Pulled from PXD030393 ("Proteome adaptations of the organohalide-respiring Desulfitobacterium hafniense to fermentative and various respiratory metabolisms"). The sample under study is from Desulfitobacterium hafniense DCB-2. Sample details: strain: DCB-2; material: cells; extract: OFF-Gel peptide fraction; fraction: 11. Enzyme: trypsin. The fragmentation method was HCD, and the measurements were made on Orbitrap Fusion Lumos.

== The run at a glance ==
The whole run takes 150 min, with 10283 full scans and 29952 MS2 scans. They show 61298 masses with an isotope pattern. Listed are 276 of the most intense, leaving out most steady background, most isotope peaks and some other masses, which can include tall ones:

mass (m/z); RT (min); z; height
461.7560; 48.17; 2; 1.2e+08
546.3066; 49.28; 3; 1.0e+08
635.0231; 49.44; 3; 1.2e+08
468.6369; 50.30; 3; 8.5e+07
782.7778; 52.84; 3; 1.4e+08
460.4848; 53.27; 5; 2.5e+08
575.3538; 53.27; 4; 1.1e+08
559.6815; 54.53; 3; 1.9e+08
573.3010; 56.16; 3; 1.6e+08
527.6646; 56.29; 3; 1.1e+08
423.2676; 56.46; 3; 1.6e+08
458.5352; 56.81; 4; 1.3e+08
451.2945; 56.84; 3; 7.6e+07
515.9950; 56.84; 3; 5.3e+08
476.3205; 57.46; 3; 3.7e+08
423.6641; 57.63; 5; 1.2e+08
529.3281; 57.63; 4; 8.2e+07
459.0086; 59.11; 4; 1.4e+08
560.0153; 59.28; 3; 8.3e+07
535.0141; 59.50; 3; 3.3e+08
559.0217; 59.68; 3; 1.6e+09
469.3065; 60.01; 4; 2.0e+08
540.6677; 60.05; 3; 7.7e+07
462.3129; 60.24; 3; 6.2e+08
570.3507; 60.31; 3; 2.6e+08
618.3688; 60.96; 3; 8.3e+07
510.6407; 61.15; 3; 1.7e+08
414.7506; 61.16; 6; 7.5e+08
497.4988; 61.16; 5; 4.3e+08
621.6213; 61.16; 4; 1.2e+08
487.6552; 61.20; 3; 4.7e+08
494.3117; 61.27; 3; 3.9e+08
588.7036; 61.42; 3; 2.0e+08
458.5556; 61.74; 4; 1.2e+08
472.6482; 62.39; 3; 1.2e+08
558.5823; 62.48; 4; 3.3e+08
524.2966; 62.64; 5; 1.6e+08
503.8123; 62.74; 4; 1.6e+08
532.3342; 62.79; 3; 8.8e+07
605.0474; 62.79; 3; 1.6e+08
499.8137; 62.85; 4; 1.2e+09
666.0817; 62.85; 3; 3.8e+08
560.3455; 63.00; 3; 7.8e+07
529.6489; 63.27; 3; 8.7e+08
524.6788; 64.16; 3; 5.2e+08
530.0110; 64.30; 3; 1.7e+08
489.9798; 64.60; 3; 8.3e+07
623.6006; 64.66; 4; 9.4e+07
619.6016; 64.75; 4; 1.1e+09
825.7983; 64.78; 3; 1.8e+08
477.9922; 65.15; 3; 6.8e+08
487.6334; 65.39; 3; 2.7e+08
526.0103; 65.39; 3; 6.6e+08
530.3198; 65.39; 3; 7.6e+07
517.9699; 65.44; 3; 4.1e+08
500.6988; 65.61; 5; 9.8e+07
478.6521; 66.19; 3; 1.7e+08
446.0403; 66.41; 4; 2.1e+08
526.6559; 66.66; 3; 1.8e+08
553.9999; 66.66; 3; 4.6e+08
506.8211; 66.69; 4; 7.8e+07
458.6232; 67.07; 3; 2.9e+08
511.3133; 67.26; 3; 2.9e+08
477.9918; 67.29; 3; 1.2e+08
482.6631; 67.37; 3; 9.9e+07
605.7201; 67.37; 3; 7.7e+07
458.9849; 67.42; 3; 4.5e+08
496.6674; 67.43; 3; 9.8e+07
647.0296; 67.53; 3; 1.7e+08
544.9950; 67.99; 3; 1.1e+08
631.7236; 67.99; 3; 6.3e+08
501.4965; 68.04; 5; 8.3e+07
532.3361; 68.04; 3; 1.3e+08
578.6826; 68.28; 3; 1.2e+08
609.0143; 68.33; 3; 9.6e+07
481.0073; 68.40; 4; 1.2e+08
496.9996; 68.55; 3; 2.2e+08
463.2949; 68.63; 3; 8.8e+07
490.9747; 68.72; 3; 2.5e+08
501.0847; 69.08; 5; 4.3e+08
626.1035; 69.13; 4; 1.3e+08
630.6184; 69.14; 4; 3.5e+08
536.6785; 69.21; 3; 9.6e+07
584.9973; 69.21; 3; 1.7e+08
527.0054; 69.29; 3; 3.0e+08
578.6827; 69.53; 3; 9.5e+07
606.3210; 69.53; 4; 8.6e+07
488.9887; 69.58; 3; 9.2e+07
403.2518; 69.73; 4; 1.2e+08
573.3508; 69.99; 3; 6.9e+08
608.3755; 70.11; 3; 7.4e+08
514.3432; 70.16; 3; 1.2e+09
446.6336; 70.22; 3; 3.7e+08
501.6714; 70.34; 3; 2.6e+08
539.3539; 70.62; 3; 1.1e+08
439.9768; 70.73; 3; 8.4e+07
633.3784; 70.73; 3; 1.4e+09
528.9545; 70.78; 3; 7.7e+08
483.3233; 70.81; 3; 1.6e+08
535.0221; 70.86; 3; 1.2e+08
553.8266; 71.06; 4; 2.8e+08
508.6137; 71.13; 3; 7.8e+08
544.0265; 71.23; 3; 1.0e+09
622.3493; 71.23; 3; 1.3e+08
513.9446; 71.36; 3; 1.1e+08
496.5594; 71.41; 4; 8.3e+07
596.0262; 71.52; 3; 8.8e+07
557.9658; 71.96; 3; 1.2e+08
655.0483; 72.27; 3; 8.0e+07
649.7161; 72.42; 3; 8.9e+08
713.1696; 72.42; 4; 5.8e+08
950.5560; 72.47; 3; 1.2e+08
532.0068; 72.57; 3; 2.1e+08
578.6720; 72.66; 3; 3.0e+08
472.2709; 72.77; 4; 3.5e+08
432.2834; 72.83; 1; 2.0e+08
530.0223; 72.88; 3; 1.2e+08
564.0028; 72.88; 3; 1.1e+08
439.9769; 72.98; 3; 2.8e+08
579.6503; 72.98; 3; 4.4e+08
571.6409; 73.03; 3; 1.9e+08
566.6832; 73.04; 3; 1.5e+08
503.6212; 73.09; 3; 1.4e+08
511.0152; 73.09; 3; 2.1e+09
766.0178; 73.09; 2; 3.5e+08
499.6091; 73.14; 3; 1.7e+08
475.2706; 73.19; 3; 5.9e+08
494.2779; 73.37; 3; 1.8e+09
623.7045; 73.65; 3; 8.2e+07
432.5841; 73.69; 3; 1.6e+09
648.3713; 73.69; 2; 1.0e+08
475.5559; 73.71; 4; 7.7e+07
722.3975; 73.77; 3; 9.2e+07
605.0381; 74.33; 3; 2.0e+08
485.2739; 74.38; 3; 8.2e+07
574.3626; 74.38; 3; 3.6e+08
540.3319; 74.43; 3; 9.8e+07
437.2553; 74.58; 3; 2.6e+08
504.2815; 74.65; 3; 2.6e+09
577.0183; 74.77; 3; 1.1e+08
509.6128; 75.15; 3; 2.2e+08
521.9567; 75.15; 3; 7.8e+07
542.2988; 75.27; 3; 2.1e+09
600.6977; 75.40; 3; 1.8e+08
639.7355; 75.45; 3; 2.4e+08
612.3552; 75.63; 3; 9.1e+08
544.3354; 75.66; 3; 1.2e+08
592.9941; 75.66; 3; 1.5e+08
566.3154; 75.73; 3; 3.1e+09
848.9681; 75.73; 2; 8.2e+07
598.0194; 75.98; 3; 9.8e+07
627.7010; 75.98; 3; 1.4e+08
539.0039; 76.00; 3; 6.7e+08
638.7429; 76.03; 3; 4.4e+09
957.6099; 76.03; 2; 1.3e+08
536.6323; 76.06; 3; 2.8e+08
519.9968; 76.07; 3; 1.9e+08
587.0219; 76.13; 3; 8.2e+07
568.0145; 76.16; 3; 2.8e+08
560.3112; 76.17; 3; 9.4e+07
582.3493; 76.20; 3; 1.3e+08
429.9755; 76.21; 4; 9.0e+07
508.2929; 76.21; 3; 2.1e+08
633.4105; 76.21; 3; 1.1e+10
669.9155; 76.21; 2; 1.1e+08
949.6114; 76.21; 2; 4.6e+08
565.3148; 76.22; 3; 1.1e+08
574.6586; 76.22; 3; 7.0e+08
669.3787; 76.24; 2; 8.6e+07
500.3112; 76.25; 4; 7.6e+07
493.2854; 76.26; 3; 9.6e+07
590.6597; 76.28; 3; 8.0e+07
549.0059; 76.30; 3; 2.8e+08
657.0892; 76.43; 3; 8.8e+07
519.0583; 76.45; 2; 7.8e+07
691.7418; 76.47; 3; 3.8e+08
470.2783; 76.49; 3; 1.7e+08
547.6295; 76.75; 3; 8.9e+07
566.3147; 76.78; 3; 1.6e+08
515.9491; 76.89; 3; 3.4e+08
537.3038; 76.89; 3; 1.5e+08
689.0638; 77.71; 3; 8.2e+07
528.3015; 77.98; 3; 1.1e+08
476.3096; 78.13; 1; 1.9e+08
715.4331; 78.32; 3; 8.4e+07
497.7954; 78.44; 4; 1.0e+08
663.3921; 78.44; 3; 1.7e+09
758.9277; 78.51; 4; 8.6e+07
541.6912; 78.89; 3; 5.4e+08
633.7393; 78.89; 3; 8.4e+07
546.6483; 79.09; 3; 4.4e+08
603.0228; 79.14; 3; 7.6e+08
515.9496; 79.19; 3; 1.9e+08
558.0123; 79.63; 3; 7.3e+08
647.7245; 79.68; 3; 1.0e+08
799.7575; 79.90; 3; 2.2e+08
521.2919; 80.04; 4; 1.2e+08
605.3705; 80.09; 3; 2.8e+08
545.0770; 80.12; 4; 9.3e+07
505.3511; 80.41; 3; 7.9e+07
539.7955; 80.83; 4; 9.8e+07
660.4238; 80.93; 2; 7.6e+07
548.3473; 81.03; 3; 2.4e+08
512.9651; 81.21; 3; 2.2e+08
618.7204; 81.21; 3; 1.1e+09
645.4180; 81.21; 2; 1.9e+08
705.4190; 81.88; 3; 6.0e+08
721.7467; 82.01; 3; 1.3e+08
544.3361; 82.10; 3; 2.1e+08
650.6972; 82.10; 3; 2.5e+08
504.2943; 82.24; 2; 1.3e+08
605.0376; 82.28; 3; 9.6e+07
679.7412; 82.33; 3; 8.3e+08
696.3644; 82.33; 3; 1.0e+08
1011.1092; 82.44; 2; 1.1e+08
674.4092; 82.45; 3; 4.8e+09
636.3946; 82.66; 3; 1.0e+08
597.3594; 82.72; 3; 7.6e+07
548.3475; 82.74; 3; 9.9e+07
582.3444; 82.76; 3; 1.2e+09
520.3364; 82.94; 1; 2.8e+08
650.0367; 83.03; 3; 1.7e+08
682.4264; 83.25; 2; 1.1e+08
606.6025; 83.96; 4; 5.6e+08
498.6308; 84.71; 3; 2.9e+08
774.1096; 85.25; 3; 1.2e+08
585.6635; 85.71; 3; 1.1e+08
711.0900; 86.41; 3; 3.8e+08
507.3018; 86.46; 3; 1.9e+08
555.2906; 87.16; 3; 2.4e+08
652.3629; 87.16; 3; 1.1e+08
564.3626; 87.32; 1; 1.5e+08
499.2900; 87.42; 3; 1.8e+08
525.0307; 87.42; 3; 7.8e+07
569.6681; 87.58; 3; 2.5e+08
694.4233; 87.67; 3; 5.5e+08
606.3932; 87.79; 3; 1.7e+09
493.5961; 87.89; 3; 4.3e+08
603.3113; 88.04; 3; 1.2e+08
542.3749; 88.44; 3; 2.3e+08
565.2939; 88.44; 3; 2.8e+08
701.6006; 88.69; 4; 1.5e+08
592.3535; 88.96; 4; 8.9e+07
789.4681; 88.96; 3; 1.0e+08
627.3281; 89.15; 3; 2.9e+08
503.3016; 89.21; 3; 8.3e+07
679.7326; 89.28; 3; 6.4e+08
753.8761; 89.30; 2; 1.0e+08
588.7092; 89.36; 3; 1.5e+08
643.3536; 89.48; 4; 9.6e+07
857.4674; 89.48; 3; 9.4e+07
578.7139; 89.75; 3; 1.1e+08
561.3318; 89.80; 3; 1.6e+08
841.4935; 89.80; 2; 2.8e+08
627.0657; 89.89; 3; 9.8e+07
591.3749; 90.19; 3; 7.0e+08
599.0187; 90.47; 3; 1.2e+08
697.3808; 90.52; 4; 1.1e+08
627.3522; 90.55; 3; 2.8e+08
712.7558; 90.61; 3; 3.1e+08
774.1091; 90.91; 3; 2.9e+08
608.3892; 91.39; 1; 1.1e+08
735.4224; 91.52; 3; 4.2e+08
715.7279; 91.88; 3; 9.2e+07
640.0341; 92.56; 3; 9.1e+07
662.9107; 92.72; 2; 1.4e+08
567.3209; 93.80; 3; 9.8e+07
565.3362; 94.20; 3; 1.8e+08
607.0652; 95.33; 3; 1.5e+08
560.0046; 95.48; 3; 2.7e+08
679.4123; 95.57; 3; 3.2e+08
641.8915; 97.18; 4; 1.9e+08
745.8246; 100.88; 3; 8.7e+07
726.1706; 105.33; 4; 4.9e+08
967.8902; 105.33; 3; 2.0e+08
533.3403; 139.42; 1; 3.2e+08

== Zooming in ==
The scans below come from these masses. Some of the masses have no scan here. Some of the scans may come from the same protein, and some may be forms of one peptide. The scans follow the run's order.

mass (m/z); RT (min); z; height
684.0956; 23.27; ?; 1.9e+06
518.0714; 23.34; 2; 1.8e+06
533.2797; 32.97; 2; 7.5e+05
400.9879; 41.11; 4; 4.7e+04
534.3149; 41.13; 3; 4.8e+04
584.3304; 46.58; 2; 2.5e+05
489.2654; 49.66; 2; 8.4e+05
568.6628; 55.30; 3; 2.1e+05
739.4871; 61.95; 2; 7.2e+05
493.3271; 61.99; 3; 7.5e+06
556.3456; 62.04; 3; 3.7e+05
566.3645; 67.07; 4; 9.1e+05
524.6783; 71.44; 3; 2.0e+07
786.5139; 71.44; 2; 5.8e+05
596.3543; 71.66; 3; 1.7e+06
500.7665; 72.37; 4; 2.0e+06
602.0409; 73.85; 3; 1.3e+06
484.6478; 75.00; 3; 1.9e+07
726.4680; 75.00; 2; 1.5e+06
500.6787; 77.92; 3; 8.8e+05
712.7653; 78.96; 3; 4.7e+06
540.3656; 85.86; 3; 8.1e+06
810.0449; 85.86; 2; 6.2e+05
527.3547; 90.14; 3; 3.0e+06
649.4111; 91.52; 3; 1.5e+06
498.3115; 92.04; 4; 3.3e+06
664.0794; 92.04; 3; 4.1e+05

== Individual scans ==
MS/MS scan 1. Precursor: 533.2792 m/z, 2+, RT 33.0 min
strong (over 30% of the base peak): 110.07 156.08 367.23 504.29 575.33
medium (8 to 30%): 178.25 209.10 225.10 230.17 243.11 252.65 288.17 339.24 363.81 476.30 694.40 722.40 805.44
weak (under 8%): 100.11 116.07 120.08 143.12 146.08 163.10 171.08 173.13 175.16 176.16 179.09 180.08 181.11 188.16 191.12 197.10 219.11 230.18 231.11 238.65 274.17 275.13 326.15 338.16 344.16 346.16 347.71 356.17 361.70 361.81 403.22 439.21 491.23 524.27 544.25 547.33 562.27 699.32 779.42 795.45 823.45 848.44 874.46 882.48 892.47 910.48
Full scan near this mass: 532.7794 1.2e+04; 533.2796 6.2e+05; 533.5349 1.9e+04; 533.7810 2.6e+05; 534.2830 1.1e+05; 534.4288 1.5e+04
Fragment matches:
y1 +H 156.08
y2 +S 243.11
y3 +T 344.16
y4 +F 491.23
y5 +A 562.27
y6 +H 699.32
b1 +[TMT6plex]-H 367.23
b2 +H 504.29
b3 +A 575.33
b4 +F 722.40
b4^2 361.70
b5 +T 823.45
b6 +S 910.48
y2-18 225.10
y3-18 326.15
y5-18 544.25
b5-18 805.44
b5-18^2 403.22
b6-18 892.47
a1 339.24
a2 476.30
a3 547.33
a4 694.40
a5 795.45
a6 882.48
precursor-18^2 524.27
internal-HA-28 181.11
internal-AF-28 191.12
internal-HA 209.10
internal-AF 219.11
internal-HAF 356.17
Imm-H 110.07
Imm-F 120.08
whole tag 230.17
Potential peptides:
#1 [TMT6plex]-HHAFTSH: 0.99

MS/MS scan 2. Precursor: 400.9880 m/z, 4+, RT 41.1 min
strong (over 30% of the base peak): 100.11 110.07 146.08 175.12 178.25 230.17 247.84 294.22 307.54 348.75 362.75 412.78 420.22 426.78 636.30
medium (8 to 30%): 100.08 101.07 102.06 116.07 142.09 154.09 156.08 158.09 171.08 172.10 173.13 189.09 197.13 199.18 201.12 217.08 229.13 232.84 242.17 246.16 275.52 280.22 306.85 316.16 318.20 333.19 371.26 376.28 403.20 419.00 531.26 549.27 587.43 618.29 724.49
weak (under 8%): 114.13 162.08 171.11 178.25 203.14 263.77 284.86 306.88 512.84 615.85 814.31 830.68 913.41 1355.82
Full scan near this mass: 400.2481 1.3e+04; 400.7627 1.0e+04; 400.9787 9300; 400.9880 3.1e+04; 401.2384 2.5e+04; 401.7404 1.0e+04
Fragment matches:
y1 +R 175.12
y2 +A 246.16
y3 +S 333.19
y4 +S 420.22
y5 +E 549.27
y6 +S 636.30
b1 +[TMT6plex]-K[TMT6plex] 587.43
b1^2 294.22
b2 +H 724.49
b2^2 362.75
b2^3 242.17
b3^2 +Q 426.78
b3^3 284.86
y1-17 158.09
y2-17 229.13
y3-17 316.16
y4-17 403.20
y5-18 531.26
y6-18 618.29
internal-IS-28 173.13
internal-SE-28 189.09
internal-IS 201.12
internal-SE 217.08
Imm-Q 101.07
Imm-E 102.06
Imm-H 110.07
whole tag 230.17
Potential peptides:
#1 [TMT6plex]-K[TMT6plex]HQISESSAR: 0.99

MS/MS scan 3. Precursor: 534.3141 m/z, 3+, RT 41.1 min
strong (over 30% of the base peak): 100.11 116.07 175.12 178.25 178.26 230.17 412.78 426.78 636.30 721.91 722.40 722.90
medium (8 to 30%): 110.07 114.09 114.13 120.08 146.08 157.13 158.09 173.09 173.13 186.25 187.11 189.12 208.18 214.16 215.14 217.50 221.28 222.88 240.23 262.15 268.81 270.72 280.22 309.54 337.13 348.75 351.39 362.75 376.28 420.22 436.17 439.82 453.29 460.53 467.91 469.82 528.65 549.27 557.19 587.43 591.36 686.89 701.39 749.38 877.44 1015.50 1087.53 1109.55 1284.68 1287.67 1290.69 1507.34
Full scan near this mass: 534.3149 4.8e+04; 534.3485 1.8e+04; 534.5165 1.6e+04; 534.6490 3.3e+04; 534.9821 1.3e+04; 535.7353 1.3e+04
Same neutral mass as scan 2, at another charge and at about the same time. Shared peaks include scan 2's b1, b2^2, b3^2, y1, y4, y5 and y6.
Fragment matches:
y1 +R 175.12
y4 +SSA 420.22
y5 +E 549.27
y6 +S 636.30
y7 +I 749.38
y8 +Q 877.44
b1 +[TMT6plex]-K[TMT6plex] 587.43
b2^2 +H 362.75
b3^2 +Q 426.78
b6^2 +ISE 591.36
y1-17 158.09
Imm-H 110.07
whole tag 230.17
Potential peptides:
#1 [TMT6plex]-K[TMT6plex]HQISESSAR: 0.98

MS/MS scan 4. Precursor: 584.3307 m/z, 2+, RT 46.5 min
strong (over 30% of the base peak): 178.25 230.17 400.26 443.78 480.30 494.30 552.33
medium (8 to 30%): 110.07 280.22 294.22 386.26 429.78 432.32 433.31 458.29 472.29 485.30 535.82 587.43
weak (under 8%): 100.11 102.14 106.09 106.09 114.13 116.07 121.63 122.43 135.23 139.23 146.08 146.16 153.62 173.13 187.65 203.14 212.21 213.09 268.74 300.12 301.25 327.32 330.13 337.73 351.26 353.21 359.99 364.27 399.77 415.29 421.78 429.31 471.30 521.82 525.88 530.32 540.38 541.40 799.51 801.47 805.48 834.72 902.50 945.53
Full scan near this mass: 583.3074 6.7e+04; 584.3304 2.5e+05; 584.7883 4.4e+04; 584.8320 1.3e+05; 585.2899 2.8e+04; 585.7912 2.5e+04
Fragment matches: nothing assigned
Potential peptides: no peptide assigned

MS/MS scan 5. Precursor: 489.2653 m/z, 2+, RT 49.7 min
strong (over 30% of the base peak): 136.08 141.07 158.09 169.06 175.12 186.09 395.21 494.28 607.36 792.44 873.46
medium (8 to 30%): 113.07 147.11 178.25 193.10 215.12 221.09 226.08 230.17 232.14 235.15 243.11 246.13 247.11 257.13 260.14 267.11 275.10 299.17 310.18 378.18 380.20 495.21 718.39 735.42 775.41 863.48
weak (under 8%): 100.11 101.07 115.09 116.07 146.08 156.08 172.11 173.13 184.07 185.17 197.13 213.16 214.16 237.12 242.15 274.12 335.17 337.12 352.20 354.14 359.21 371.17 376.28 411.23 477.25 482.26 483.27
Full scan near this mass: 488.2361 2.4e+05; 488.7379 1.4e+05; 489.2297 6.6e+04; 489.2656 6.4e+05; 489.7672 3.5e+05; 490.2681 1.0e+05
Fragment matches:
y1 +R 175.12
y2 +G 232.14
y3 +Y 395.21
y4 +V 494.28
y5 +I 607.36
y6 +Q 735.42
y7 +G 792.44
y8 +A 863.48
b2 +NA 186.09
b3 +G 243.11
b4 +Q 371.17
y3-17 378.18
y4-17 477.25
y6-17 718.39
y7-17 775.41
b2-17 169.06
b3-17 226.08
b4-17 354.14
a2 158.09
a3 215.12
internal-IV-28 185.17
internal-YG-28 193.10
internal-IV 213.16
internal-QI-28 214.16
internal-YG 221.09
internal-QI 242.15
internal-AGQ 257.13
internal-GQI 299.17
Imm-Q 101.07
Imm-Y 136.08
Potential peptides:
#1 NAGQIVYGR: 0.99

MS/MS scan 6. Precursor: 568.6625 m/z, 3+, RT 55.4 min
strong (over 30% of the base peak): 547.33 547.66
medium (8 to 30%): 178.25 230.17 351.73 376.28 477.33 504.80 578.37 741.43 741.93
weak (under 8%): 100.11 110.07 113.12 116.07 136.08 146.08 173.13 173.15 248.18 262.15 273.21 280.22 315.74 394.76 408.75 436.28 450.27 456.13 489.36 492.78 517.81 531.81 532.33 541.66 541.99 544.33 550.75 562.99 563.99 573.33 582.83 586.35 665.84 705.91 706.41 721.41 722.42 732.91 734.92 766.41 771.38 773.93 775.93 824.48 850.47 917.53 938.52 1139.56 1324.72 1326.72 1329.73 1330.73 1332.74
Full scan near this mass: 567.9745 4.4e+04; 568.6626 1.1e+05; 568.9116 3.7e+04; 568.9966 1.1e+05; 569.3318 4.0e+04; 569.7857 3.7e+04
Fragment matches:
y1 +K[TMT6plex] 376.28
y2 +T 477.33
y3 +T 578.37
y4 +Y 741.43
b2^2 +[TMT6plex]-K[TMT6plex]D 351.73
b3^2 +N 408.75
y5-64 824.48
y6-64 938.52
precursor-64^3 547.33
Imm-Y 136.08
whole tag 230.17
Potential peptides:
#1 [TMT6plex]-K[TMT6plex]DNM[Oxidation]YTTK[TMT6plex]: 0.99

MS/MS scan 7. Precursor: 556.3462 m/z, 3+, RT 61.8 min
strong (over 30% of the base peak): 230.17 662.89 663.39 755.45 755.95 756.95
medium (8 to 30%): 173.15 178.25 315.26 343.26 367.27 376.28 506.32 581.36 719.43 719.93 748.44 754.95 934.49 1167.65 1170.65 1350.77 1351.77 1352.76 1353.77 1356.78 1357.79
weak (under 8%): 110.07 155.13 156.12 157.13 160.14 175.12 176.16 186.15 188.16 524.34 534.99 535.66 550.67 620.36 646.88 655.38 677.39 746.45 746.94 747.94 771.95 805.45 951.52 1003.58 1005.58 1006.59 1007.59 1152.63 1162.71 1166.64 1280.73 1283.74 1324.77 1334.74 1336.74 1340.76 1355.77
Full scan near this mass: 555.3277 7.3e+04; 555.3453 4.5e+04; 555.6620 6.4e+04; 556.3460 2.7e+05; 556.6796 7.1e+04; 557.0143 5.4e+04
Fragment matches:
y1 +K[TMT6plex] 376.28
y2^2 +K[TMT6plex] 367.27
y5^2 +GQE 524.34
y7^2 +GG 581.36
y8 +Y 1324.77
y8^2 662.89
b1 +[TMT6plex]-I 343.26
b2 +Y 506.32
b4 +GG 620.36
b5 +G 677.39
b6 +Q 805.45
b7 +E 934.49
a1 315.26
precursor-17^3 550.67
whole tag 230.17
y8^2 M+1 663.39
Potential peptides:
#1 [TMT6plex]-IYGGGQEK[TMT6plex]K[TMT6plex]: 0.99

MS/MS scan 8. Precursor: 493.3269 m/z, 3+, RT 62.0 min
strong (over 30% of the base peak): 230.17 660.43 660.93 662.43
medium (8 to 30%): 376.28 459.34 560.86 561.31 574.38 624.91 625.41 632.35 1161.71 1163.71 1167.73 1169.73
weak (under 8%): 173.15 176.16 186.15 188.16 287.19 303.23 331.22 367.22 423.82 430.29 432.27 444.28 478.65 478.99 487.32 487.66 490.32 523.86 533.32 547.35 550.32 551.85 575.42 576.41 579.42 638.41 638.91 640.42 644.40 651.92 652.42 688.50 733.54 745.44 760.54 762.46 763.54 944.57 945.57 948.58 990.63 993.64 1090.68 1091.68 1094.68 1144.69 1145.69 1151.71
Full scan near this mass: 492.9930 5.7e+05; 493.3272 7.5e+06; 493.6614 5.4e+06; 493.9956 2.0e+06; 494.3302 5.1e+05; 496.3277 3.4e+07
Fragment matches:
y1 +K[TMT6plex] 376.28
y2 +K[TMT6plex] 733.54
y3^2 +L 423.82
y4^2 +A 459.34
y5^2 +E 523.86
y6^2 +T 574.38
b1 +[TMT6plex]-T 331.22
b2 +T 432.27
b3 +E 561.31
b4 +A 632.35
b5 +L 745.44
b6^2 +K[TMT6plex] 551.85
a1 303.23
a3 533.32
precursor-18^3 487.32
whole tag 230.17
precursor-18^3 M+1 487.66
Potential peptides:
#1 [TMT6plex]-TTEALK[TMT6plex]K[TMT6plex]: 0.99

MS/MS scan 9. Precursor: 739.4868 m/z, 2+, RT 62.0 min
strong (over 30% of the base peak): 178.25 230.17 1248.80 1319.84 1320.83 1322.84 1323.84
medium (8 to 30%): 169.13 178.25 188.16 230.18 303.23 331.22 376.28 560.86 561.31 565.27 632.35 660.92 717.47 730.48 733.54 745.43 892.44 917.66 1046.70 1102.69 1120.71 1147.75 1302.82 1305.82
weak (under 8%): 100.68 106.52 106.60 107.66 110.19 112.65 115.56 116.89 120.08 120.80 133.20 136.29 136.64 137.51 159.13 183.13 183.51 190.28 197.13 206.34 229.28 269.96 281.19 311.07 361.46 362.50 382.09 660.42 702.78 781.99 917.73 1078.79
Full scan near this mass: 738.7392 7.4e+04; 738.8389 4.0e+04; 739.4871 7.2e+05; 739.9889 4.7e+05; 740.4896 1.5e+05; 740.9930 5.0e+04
Same neutral mass as scan 8, at another charge and at about the same time. Shared peaks include that scan's b1, b3, b4, b5, y1 and y2.
Fragment matches:
y1 +K[TMT6plex] 376.28
y2 +K[TMT6plex] 733.54
y4 +AL 917.66
y5 +E 1046.70
y6 +T 1147.75
b1 +[TMT6plex]-T 331.22
b3 +TE 561.31
b4 +A 632.35
b5 +L 745.43
b6 +K[TMT6plex] 1102.69
a1 303.23
precursor-18^2 730.48
whole tag 230.17
Potential peptides:
#1 [TMT6plex]-TTEALK[TMT6plex]K[TMT6plex]: 0.99

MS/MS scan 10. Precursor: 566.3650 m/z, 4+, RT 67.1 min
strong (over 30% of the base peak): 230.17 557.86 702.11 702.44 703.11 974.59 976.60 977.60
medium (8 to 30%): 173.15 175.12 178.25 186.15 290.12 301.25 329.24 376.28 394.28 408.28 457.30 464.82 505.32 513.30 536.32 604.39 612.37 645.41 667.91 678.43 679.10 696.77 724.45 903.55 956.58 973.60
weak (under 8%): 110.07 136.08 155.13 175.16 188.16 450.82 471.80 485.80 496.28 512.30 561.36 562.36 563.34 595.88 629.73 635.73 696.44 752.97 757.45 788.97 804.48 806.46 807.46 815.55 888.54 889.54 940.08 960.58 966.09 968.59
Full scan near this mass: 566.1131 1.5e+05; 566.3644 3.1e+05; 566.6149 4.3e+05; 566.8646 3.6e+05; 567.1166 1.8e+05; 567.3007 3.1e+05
Fragment matches:
y1 +K[TMT6plex] 376.28
y2 +E 505.32
y3 +V 604.39
y6^2 +TQK[TMT6plex] 595.88
y8^2 +SG 667.91
y9^2 +I 724.45
y10^2 +E 788.97
y11^3 +K[TMT6plex] 645.41
b1 +[TMT6plex]-V 329.24
b3 +K[TMT6plex]E 815.55
b3^2 408.28
b4^2 +I 464.82
b11^3 629.73
a1 301.25
whole tag 230.17
Potential peptides:
#1 [TMT6plex]-VK[TMT6plex]EISGTQK[TMT6plex]VEK[TMT6plex]: 0.99

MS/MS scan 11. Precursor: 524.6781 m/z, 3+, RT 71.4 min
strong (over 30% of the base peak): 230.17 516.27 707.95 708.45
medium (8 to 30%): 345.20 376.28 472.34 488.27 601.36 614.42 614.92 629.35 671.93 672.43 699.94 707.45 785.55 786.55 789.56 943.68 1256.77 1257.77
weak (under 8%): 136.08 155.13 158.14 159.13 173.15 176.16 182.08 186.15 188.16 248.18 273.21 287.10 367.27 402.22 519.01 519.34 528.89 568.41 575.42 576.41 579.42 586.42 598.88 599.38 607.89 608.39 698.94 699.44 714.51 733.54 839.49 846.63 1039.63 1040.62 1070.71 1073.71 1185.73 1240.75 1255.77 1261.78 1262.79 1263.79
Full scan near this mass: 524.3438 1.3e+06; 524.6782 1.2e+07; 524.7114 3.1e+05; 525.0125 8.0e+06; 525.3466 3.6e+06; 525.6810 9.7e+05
Fragment matches:
y1 +K[TMT6plex] 376.28
y2 +K[TMT6plex] 733.54
y2^2 367.27
y3 +L 846.63
y4 +P 943.68
y4^2 472.34
y5^2 +I 528.89
y7^2 +GN 614.42
b1 +[TMT6plex]-D 345.20
b2 +G 402.22
b3 +N 516.27
b4 +I 629.35
b6 +PL 839.49
b7^2 +K[TMT6plex] 598.88
a3 488.27
a4 601.36
precursor-17^3 519.01
internal-PLK[TMT6plex] 568.41
whole tag 230.17
precursor-17^3 M+1 519.34
b7^2 M+1 599.38
y7^2 M+1 614.92
Potential peptides:
#1 [TMT6plex]-DGNIPLK[TMT6plex]K[TMT6plex]: 0.99

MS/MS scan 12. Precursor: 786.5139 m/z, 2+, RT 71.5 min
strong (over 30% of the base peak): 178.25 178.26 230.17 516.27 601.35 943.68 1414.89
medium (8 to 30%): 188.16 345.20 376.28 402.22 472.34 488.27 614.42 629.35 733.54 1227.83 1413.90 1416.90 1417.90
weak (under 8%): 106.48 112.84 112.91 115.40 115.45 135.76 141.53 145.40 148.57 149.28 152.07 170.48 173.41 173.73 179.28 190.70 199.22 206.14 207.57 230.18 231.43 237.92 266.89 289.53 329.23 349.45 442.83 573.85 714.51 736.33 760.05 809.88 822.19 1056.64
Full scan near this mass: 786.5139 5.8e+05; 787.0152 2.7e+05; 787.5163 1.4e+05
Same neutral mass as scan 11, at another charge and at about the same time. The peaks in common include scan 11's b2, b3, b4, y1, y2, y4, y4^2 and y7^2.
Fragment matches:
y1 +K[TMT6plex] 376.28
y2 +K[TMT6plex] 733.54
y4 +PL 943.68
y4^2 472.34
y7 +GNI 1227.83
y7^2 614.42
b1 +[TMT6plex]-D 345.20
b2 +G 402.22
b3 +N 516.27
b4 +I 629.35
a3 488.27
a4 601.35
whole tag 230.17
Potential peptides:
#1 [TMT6plex]-DGNIPLK[TMT6plex]K[TMT6plex]: 0.95

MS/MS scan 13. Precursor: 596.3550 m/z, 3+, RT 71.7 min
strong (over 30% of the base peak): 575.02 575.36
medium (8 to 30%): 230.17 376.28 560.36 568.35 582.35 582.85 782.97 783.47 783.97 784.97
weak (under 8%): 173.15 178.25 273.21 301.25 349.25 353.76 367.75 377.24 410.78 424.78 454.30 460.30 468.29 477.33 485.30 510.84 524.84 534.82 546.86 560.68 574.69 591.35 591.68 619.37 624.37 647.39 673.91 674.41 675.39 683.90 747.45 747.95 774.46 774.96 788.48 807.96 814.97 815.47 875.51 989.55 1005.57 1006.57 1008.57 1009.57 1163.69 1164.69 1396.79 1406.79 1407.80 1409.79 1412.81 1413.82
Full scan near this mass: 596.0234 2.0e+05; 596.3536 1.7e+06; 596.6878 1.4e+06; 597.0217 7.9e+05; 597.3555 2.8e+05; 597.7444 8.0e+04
Fragment matches:
y1 +K[TMT6plex] 376.28
y2 +T 477.33
y3 +M[Oxidation] 624.37
b1 +[TMT6plex]-F 377.24
b2^2 +K[TMT6plex] 367.75
b3^2 +N 424.78
b4^2 +S 468.29
b5^2 +L 524.84
b6 +D 1163.69
b6^2 582.35
y2-17 460.30
y3-64 560.36
y4-64 675.39
y5-64 788.48
y6-64 875.51
y7-64 989.55
a1 349.25
precursor-64^3 575.02
whole tag 230.17
b6^2 M+1 582.85
b6 M+1 1164.69
Potential peptides:
#1 [TMT6plex]-FK[TMT6plex]NSLDM[Oxidation]TK[TMT6plex]: 0.90

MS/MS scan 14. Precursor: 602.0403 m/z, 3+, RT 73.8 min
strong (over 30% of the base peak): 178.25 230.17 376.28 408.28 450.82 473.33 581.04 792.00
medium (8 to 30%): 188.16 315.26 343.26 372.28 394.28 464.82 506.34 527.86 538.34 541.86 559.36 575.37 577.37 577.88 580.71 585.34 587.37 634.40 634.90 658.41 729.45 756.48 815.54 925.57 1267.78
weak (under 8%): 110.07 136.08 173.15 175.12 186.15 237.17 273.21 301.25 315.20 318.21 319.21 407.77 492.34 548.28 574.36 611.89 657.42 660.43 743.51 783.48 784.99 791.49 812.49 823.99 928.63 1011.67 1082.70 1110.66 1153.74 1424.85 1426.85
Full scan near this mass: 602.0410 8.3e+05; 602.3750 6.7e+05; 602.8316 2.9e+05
Fragment matches:
y1 +K[TMT6plex] 376.28
y2 +P 473.33
y2^2 237.17
y3 +N 587.37
y4 +A 658.41
y5 +A 729.45
b1 +[TMT6plex]-L 343.26
b3 +K[TMT6plex]D 815.54
b3^2 408.28
b4 +I 928.63
b4^2 464.82
b5^2 +M[Oxidation] 538.34
y6-64 812.49
y7-64 925.57
b5-64 1011.67
b6-64 1082.70
b7-64 1153.74
b8-64 1267.78
a1 315.26
precursor-64^3 580.71
whole tag 230.17
Potential peptides:
#1 [TMT6plex]-LK[TMT6plex]DIM[Oxidation]AANPK[TMT6plex]: 0.98

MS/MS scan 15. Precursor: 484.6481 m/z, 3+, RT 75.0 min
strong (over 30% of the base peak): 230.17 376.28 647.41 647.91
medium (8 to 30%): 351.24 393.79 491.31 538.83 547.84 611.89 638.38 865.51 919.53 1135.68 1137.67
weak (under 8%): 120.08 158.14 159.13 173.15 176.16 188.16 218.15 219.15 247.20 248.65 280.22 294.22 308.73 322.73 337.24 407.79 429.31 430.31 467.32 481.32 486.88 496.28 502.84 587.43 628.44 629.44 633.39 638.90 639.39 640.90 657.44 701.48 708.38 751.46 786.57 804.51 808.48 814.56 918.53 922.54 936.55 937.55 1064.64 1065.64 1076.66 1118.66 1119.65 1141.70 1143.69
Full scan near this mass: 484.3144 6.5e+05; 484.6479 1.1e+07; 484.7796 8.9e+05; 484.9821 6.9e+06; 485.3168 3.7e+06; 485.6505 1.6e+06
Fragment matches:
y1 +K[TMT6plex] 376.28
y2 +D 491.31
y3 +F 638.38
y4 +L 751.46
y5 +G 808.48
y6 +G 865.51
b1 +[TMT6plex]-K[TMT6plex] 587.43
b1^2 294.22
b2^2 +G 322.73
b3 +G 701.48
b3^2 351.24
b4 +L 814.56
b4^2 407.79
b5^2 +F 481.32
b6 +D 1076.66
b6^2 538.83
a4 786.57
Imm-F 120.08
whole tag 230.17
Potential peptides:
#1 [TMT6plex]-K[TMT6plex]GGLFDK[TMT6plex]: 0.99

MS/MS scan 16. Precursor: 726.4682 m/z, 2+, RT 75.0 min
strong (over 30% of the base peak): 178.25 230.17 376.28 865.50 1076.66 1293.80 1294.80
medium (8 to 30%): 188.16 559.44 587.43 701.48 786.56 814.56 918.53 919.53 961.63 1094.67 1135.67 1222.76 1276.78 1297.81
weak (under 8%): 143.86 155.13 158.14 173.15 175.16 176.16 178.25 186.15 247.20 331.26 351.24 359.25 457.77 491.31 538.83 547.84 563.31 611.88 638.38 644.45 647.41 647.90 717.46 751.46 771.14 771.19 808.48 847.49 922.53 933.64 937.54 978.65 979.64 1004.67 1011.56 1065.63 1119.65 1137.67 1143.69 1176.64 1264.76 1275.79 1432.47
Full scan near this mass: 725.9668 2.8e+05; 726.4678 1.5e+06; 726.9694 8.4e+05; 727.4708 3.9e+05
The same neutral mass as scan 15, at another charge and at about the same time. Shared peaks include scan 15's b6, b6^2, y1, y2, y3, y4, y5 and y6.
Fragment matches:
y1 +K[TMT6plex] 376.28
y2 +D 491.31
y3 +F 638.38
y4 +L 751.46
y5 +G 808.48
y6 +G 865.50
b1 +[TMT6plex]-K[TMT6plex] 587.43
b2 +G 644.45
b3 +G 701.48
b4 +L 814.56
b5 +F 961.63
b6 +D 1076.66
b6^2 538.83
y1-17 359.25
y6-18 847.49
a1 559.44
a4 786.56
a5 933.64
precursor-18^2 717.46
whole tag 230.17
Potential peptides:
#1 [TMT6plex]-K[TMT6plex]GGLFDK[TMT6plex]: 0.99

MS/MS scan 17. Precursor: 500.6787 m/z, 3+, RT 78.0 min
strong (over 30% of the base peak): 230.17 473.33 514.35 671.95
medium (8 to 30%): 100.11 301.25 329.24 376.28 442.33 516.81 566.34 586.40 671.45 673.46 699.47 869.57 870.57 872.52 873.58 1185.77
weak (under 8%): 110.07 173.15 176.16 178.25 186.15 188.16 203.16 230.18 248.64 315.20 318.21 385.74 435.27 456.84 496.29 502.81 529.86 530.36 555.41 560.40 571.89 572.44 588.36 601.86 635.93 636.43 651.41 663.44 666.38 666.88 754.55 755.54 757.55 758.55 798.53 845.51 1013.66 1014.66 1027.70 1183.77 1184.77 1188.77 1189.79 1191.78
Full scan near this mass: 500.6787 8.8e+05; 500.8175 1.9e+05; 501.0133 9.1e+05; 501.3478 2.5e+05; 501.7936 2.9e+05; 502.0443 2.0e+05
Fragment matches:
y1 +K[TMT6plex] 376.28
y2 +P 473.33
y3 +D 588.36
y5^2 +LK[TMT6plex] 529.86
y6^2 +L 586.40
b1 +[TMT6plex]-V 329.24
b2 +L 442.33
b3 +L 555.41
b4^2 +K[TMT6plex] 456.84
b5 +D 1027.70
b5^2 514.35
a1 301.25
internal-LLK[TMT6plex]D 699.47
whole tag 230.17
y5^2 M+1 530.36
Potential peptides:
#1 [TMT6plex]-VLLK[TMT6plex]DPK[TMT6plex]: 0.90

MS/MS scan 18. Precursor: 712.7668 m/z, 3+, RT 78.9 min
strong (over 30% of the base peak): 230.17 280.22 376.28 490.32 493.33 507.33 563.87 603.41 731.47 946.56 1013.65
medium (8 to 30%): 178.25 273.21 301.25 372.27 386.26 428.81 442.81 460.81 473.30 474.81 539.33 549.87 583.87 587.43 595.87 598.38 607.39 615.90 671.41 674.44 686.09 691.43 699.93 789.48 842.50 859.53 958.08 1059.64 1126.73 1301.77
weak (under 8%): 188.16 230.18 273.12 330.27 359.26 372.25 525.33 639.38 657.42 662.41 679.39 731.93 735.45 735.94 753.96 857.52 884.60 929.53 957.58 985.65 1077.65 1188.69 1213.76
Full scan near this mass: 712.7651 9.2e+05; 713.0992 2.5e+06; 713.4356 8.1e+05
Fragment matches:
y1 +K[TMT6plex] 376.28
y2 +N 490.32
y3 +L 603.41
y4 +A 674.44
y5 +G 731.47
y6 +Q 859.53
y7 +S 946.56
y8 +L 1059.64
y9 +E 1188.69
y10 +L 1301.77
b1 +[TMT6plex]-K[TMT6plex] 587.43
b4^2 +M[Oxidation]TL 474.81
b5 +E 1077.65
b5^2 539.33
b6^2 +L 595.87
b7^2 +S 639.38
b9^2 +QG 731.93
y2-17 473.30
y4-17 657.42
y6-17 842.50
y7-17 929.53
b4-64 884.60
b5-64 1013.65
b6-64 1126.73
b7-64 1213.76
precursor-64^3 691.43
internal-SQG 273.12
whole tag 230.17
Potential peptides:
#1 [TMT6plex]-K[TMT6plex]M[Oxidation]TLELSQGALNK[TMT6plex]: 0.99

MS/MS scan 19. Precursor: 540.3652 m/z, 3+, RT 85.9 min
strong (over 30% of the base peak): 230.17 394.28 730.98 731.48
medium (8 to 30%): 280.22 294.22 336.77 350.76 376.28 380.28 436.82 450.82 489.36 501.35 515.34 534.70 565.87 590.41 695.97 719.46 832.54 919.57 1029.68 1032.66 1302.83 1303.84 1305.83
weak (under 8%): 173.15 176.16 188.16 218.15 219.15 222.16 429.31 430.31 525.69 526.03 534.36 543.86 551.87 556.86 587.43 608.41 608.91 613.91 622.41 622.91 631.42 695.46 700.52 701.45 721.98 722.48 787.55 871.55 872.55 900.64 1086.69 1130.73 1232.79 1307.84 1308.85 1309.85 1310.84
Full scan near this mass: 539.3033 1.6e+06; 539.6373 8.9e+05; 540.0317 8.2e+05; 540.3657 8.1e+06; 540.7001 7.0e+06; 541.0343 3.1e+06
Fragment matches:
y1 +K[TMT6plex] 376.28
y2 +L 489.36
y3 +T 590.41
y4 +E 719.46
y5 +L 832.54
y6 +S 919.57
y7 +L 1032.66
b1 +[TMT6plex]-K[TMT6plex] 587.43
b1^2 294.22
b2 +L 700.52
b2^2 350.76
b3 +S 787.55
b3^2 394.28
b4 +L 900.64
b4^2 450.82
b5 +E 1029.68
b5^2 515.34
b6 +T 1130.73
b6^2 565.87
b7^2 +L 622.41
y4-18 701.45
b6-18^2 556.86
precursor-18^3 534.36
whole tag 230.17
b7^2 M+1 622.91
Potential peptides:
#1 [TMT6plex]-K[TMT6plex]LSLETLK[TMT6plex]: 0.99

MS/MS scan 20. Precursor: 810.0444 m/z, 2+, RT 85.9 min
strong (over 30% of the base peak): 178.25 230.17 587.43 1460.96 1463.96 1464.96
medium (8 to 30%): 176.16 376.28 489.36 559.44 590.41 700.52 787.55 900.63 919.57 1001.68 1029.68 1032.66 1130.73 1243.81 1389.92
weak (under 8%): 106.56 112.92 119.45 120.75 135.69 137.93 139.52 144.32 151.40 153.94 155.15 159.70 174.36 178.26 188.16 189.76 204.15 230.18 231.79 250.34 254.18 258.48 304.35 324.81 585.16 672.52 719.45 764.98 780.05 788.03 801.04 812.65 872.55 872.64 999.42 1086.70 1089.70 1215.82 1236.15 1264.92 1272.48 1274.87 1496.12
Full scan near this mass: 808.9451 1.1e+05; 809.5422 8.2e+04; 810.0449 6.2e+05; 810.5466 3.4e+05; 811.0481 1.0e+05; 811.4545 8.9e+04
Same neutral mass as scan 19, at another charge and at about the same time. Shared peaks include scan 19's b5, b6, y1, y2, y3, y4, y6 and y7.
Fragment matches:
y1 +K[TMT6plex] 376.28
y2 +L 489.36
y3 +T 590.41
y4 +E 719.45
y6 +SL 919.57
y7 +L 1032.66
b1 +[TMT6plex]-K[TMT6plex] 587.43
b2 +L 700.52
b3 +S 787.55
b4 +L 900.63
b5 +E 1029.68
b6 +T 1130.73
b7 +L 1243.81
a1 559.44
a2 672.52
a4 872.64
a5 1001.68
a7 1215.82
precursor-18^2 801.04
whole tag 230.17
Potential peptides:
#1 [TMT6plex]-K[TMT6plex]LSLETLK[TMT6plex]: 0.99

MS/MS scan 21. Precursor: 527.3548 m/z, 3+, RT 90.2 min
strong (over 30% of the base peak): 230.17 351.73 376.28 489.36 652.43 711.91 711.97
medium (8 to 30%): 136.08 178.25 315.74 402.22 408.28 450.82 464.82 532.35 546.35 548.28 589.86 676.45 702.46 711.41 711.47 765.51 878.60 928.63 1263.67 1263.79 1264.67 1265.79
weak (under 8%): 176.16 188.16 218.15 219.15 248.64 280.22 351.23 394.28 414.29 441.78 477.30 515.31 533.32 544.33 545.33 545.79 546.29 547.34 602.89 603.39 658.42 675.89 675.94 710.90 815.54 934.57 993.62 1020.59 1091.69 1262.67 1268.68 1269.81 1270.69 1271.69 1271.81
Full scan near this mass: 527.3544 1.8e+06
Fragment matches:
y1 +K[TMT6plex] 376.28
y2 +L 489.36
y3 +Y 652.43
y4 +L 765.51
y5 +L 878.60
y6 +D 993.62
b2 +[TMT6plex]-K[TMT6plex]D 702.46
b2^2 351.73
b3 +L 815.54
b3^2 408.28
b4 +L 928.63
b4^2 464.82
b5 +Y 1091.69
b5^2 546.35
b6^2 +L 602.89
Imm-Y 136.08
whole tag 230.17
Potential peptides:
#1 [TMT6plex]-K[TMT6plex]DLLYLK[TMT6plex]: 0.95

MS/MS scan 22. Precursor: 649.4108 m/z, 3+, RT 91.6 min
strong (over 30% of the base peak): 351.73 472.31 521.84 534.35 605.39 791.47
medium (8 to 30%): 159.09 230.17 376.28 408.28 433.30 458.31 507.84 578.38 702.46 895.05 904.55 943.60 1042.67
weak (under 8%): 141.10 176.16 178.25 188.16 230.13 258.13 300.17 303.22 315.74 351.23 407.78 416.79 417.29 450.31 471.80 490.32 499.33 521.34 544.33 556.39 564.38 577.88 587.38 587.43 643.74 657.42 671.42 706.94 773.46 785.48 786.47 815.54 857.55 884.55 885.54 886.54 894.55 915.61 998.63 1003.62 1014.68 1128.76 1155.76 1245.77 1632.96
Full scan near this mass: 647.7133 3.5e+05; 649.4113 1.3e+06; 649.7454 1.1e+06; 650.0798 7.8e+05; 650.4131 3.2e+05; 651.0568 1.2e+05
Fragment matches:
y1 +K[TMT6plex] 376.28
y2 +G 433.30
y3 +T 534.35
y4 +A 605.39
y5 +W 791.47
y6 +I 904.55
y7 +V 1003.62
b1 +[TMT6plex]-K[TMT6plex] 587.43
b2 +D 702.46
b2^2 351.73
b3 +I 815.54
b3^2 408.28
b4 +Q 943.60
b4^2 472.31
b5 +V 1042.67
b5^2 521.84
b6 +I 1155.76
b6^2 578.38
b7^2 +W 671.42
b8^2 +A 706.94
y4-18 587.38
y5-18 773.46
y6-18 886.54
a4 915.61
a5 1014.68
precursor-17^3 643.74
internal-WA-28 230.13
internal-WA 258.13
internal-IW 300.17
Imm-W 159.09
whole tag 230.17
Potential peptides:
#1 [TMT6plex]-K[TMT6plex]DIQVIWATGK[TMT6plex]: 0.99

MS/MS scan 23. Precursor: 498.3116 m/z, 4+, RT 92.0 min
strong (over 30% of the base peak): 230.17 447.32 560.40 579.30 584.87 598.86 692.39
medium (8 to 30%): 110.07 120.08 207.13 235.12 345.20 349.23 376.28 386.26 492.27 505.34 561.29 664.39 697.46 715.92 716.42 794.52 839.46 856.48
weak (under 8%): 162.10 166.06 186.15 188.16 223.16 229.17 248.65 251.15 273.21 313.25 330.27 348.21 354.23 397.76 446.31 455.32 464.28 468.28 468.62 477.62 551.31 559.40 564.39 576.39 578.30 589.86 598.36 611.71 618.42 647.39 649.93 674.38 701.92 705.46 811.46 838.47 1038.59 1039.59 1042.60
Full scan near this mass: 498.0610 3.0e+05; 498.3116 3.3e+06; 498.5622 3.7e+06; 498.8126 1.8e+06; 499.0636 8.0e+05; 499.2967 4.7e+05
Fragment matches:
y1 +K[TMT6plex] 376.28
y2 +A 447.32
y3 +L 560.40
y4 +H 697.46
y4^2 349.23
y5 +P 794.52
y5^2 397.76
y6^2 +K[TMT6plex] 576.39
y7^2 +F 649.93
b1 +[TMT6plex]-D 345.20
b2 +F 492.27
b3 +S 579.30
b4 +I 692.39
b5 +F 839.46
b6^2 +K[TMT6plex] 598.86
b7^2 +P 647.39
b8^2 +H 715.92
b8^3 477.62
b3-18 561.29
b4-18 674.38
b6-18^2 589.86
a2 464.28
a3 551.31
a4 664.39
a5 811.46
internal-PH-28 207.13
internal-HL-28 223.16
internal-PH 235.12
internal-HL 251.15
internal-PHL 348.21
internal-K[TMT6plex]P 455.32
internal-FK[TMT6plex] 505.34
internal-IFK[TMT6plex] 618.42
internal-SIFK[TMT6plex] 705.46
Imm-H 110.07
Imm-F 120.08
whole tag 230.17
b8^2 M+1 716.42
Potential peptides:
#1 [TMT6plex]-DFSIFK[TMT6plex]PHLAK[TMT6plex]: 0.99

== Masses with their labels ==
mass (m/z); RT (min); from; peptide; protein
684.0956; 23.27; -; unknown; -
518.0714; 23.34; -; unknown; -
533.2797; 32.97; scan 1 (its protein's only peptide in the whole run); [TMT6plex]-HHAFTSH; rpmI (rests on one peptide)
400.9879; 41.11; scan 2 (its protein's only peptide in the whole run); [TMT6plex]-K[TMT6plex]HQISESSAR; RNA polymerase, sigma-24 subunit, ECF subfamily (B8FU81) (rests on one peptide)
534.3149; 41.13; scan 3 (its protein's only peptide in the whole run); [TMT6plex]-K[TMT6plex]HQISESSAR; RNA polymerase, sigma-24 subunit, ECF subfamily (B8FU81) (rests on one peptide)
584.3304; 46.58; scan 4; unknown; -
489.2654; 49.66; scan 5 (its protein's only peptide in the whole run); NAGQIVYGR; Flagellar hook protein FlgE (B8FTP1) (rests on one peptide)
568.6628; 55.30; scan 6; [TMT6plex]-K[TMT6plex]DNM[Oxidation]YTTK[TMT6plex]; thrS
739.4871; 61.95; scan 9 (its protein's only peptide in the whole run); [TMT6plex]-TTEALK[TMT6plex]K[TMT6plex]; Cell divisionFtsK/SpoIIIE (B8FYQ4) (rests on one peptide)
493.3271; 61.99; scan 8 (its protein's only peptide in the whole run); [TMT6plex]-TTEALK[TMT6plex]K[TMT6plex]; Cell divisionFtsK/SpoIIIE (B8FYQ4) (rests on one peptide)
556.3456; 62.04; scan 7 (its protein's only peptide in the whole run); [TMT6plex]-IYGGGQEK[TMT6plex]K[TMT6plex]; iscS (rests on one peptide)
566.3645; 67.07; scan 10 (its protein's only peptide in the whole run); [TMT6plex]-VK[TMT6plex]EISGTQK[TMT6plex]VEK[TMT6plex]; Thioredoxin-disulfide reductase (B8FU89) (rests on one peptide)
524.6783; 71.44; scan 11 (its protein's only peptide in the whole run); [TMT6plex]-DGNIPLK[TMT6plex]K[TMT6plex]; Dipeptidase (B8FX75) (rests on one peptide)
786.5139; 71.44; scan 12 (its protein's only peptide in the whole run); [TMT6plex]-DGNIPLK[TMT6plex]K[TMT6plex]; Dipeptidase (B8FX75) (rests on one peptide)
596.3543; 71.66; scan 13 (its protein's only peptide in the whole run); [TMT6plex]-FK[TMT6plex]NSLDM[Oxidation]TK[TMT6plex]; Alanine--glyoxylate transaminase (B8G0A9) (rests on one peptide)
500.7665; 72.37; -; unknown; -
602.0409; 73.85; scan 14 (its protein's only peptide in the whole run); [TMT6plex]-LK[TMT6plex]DIM[Oxidation]AANPK[TMT6plex]; Nitrite and sulphite reductase 4Fe-4S region (B8FZY6) (rests on one peptide)
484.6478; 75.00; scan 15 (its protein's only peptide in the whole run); [TMT6plex]-K[TMT6plex]GGLFDK[TMT6plex]; Uncharacterized protein (B8G1I6) (rests on one peptide)
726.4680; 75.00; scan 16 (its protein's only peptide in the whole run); [TMT6plex]-K[TMT6plex]GGLFDK[TMT6plex]; Uncharacterized protein (B8G1I6) (rests on one peptide)
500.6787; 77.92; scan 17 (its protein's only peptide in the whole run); [TMT6plex]-VLLK[TMT6plex]DPK[TMT6plex]; ABC transporter related (B8FT96) (rests on one peptide)
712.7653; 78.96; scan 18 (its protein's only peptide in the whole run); [TMT6plex]-K[TMT6plex]M[Oxidation]TLELSQGALNK[TMT6plex]; clpB (rests on one peptide)
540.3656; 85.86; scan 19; [TMT6plex]-K[TMT6plex]LSLETLK[TMT6plex]; murG
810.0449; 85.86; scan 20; [TMT6plex]-K[TMT6plex]LSLETLK[TMT6plex]; murG
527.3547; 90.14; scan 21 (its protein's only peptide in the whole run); [TMT6plex]-K[TMT6plex]DLLYLK[TMT6plex]; Uncharacterized protein (B8FV76) (rests on one peptide)
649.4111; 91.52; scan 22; [TMT6plex]-K[TMT6plex]DIQVIWATGK[TMT6plex]; murG
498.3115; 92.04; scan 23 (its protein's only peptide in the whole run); [TMT6plex]-DFSIFK[TMT6plex]PHLAK[TMT6plex]; Metal-dependent carboxypeptidase (B8FXJ3) (rests on one peptide)
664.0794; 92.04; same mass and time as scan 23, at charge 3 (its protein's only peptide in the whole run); [TMT6plex]-DFSIFK[TMT6plex]PHLAK[TMT6plex]; Metal-dependent carboxypeptidase (B8FXJ3) (rests on one peptide)

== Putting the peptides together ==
- Scans 19, 20 and 22: 2 peptides of UDP-N-acetylglucosamine--N-acetylmuramyl-(pentapeptide) pyrophosphoryl-undecaprenol N-acetylglucosamine transferase (murG, Q24TE6). These scans cover residues 65-72 and 217-227 of its 369 residues.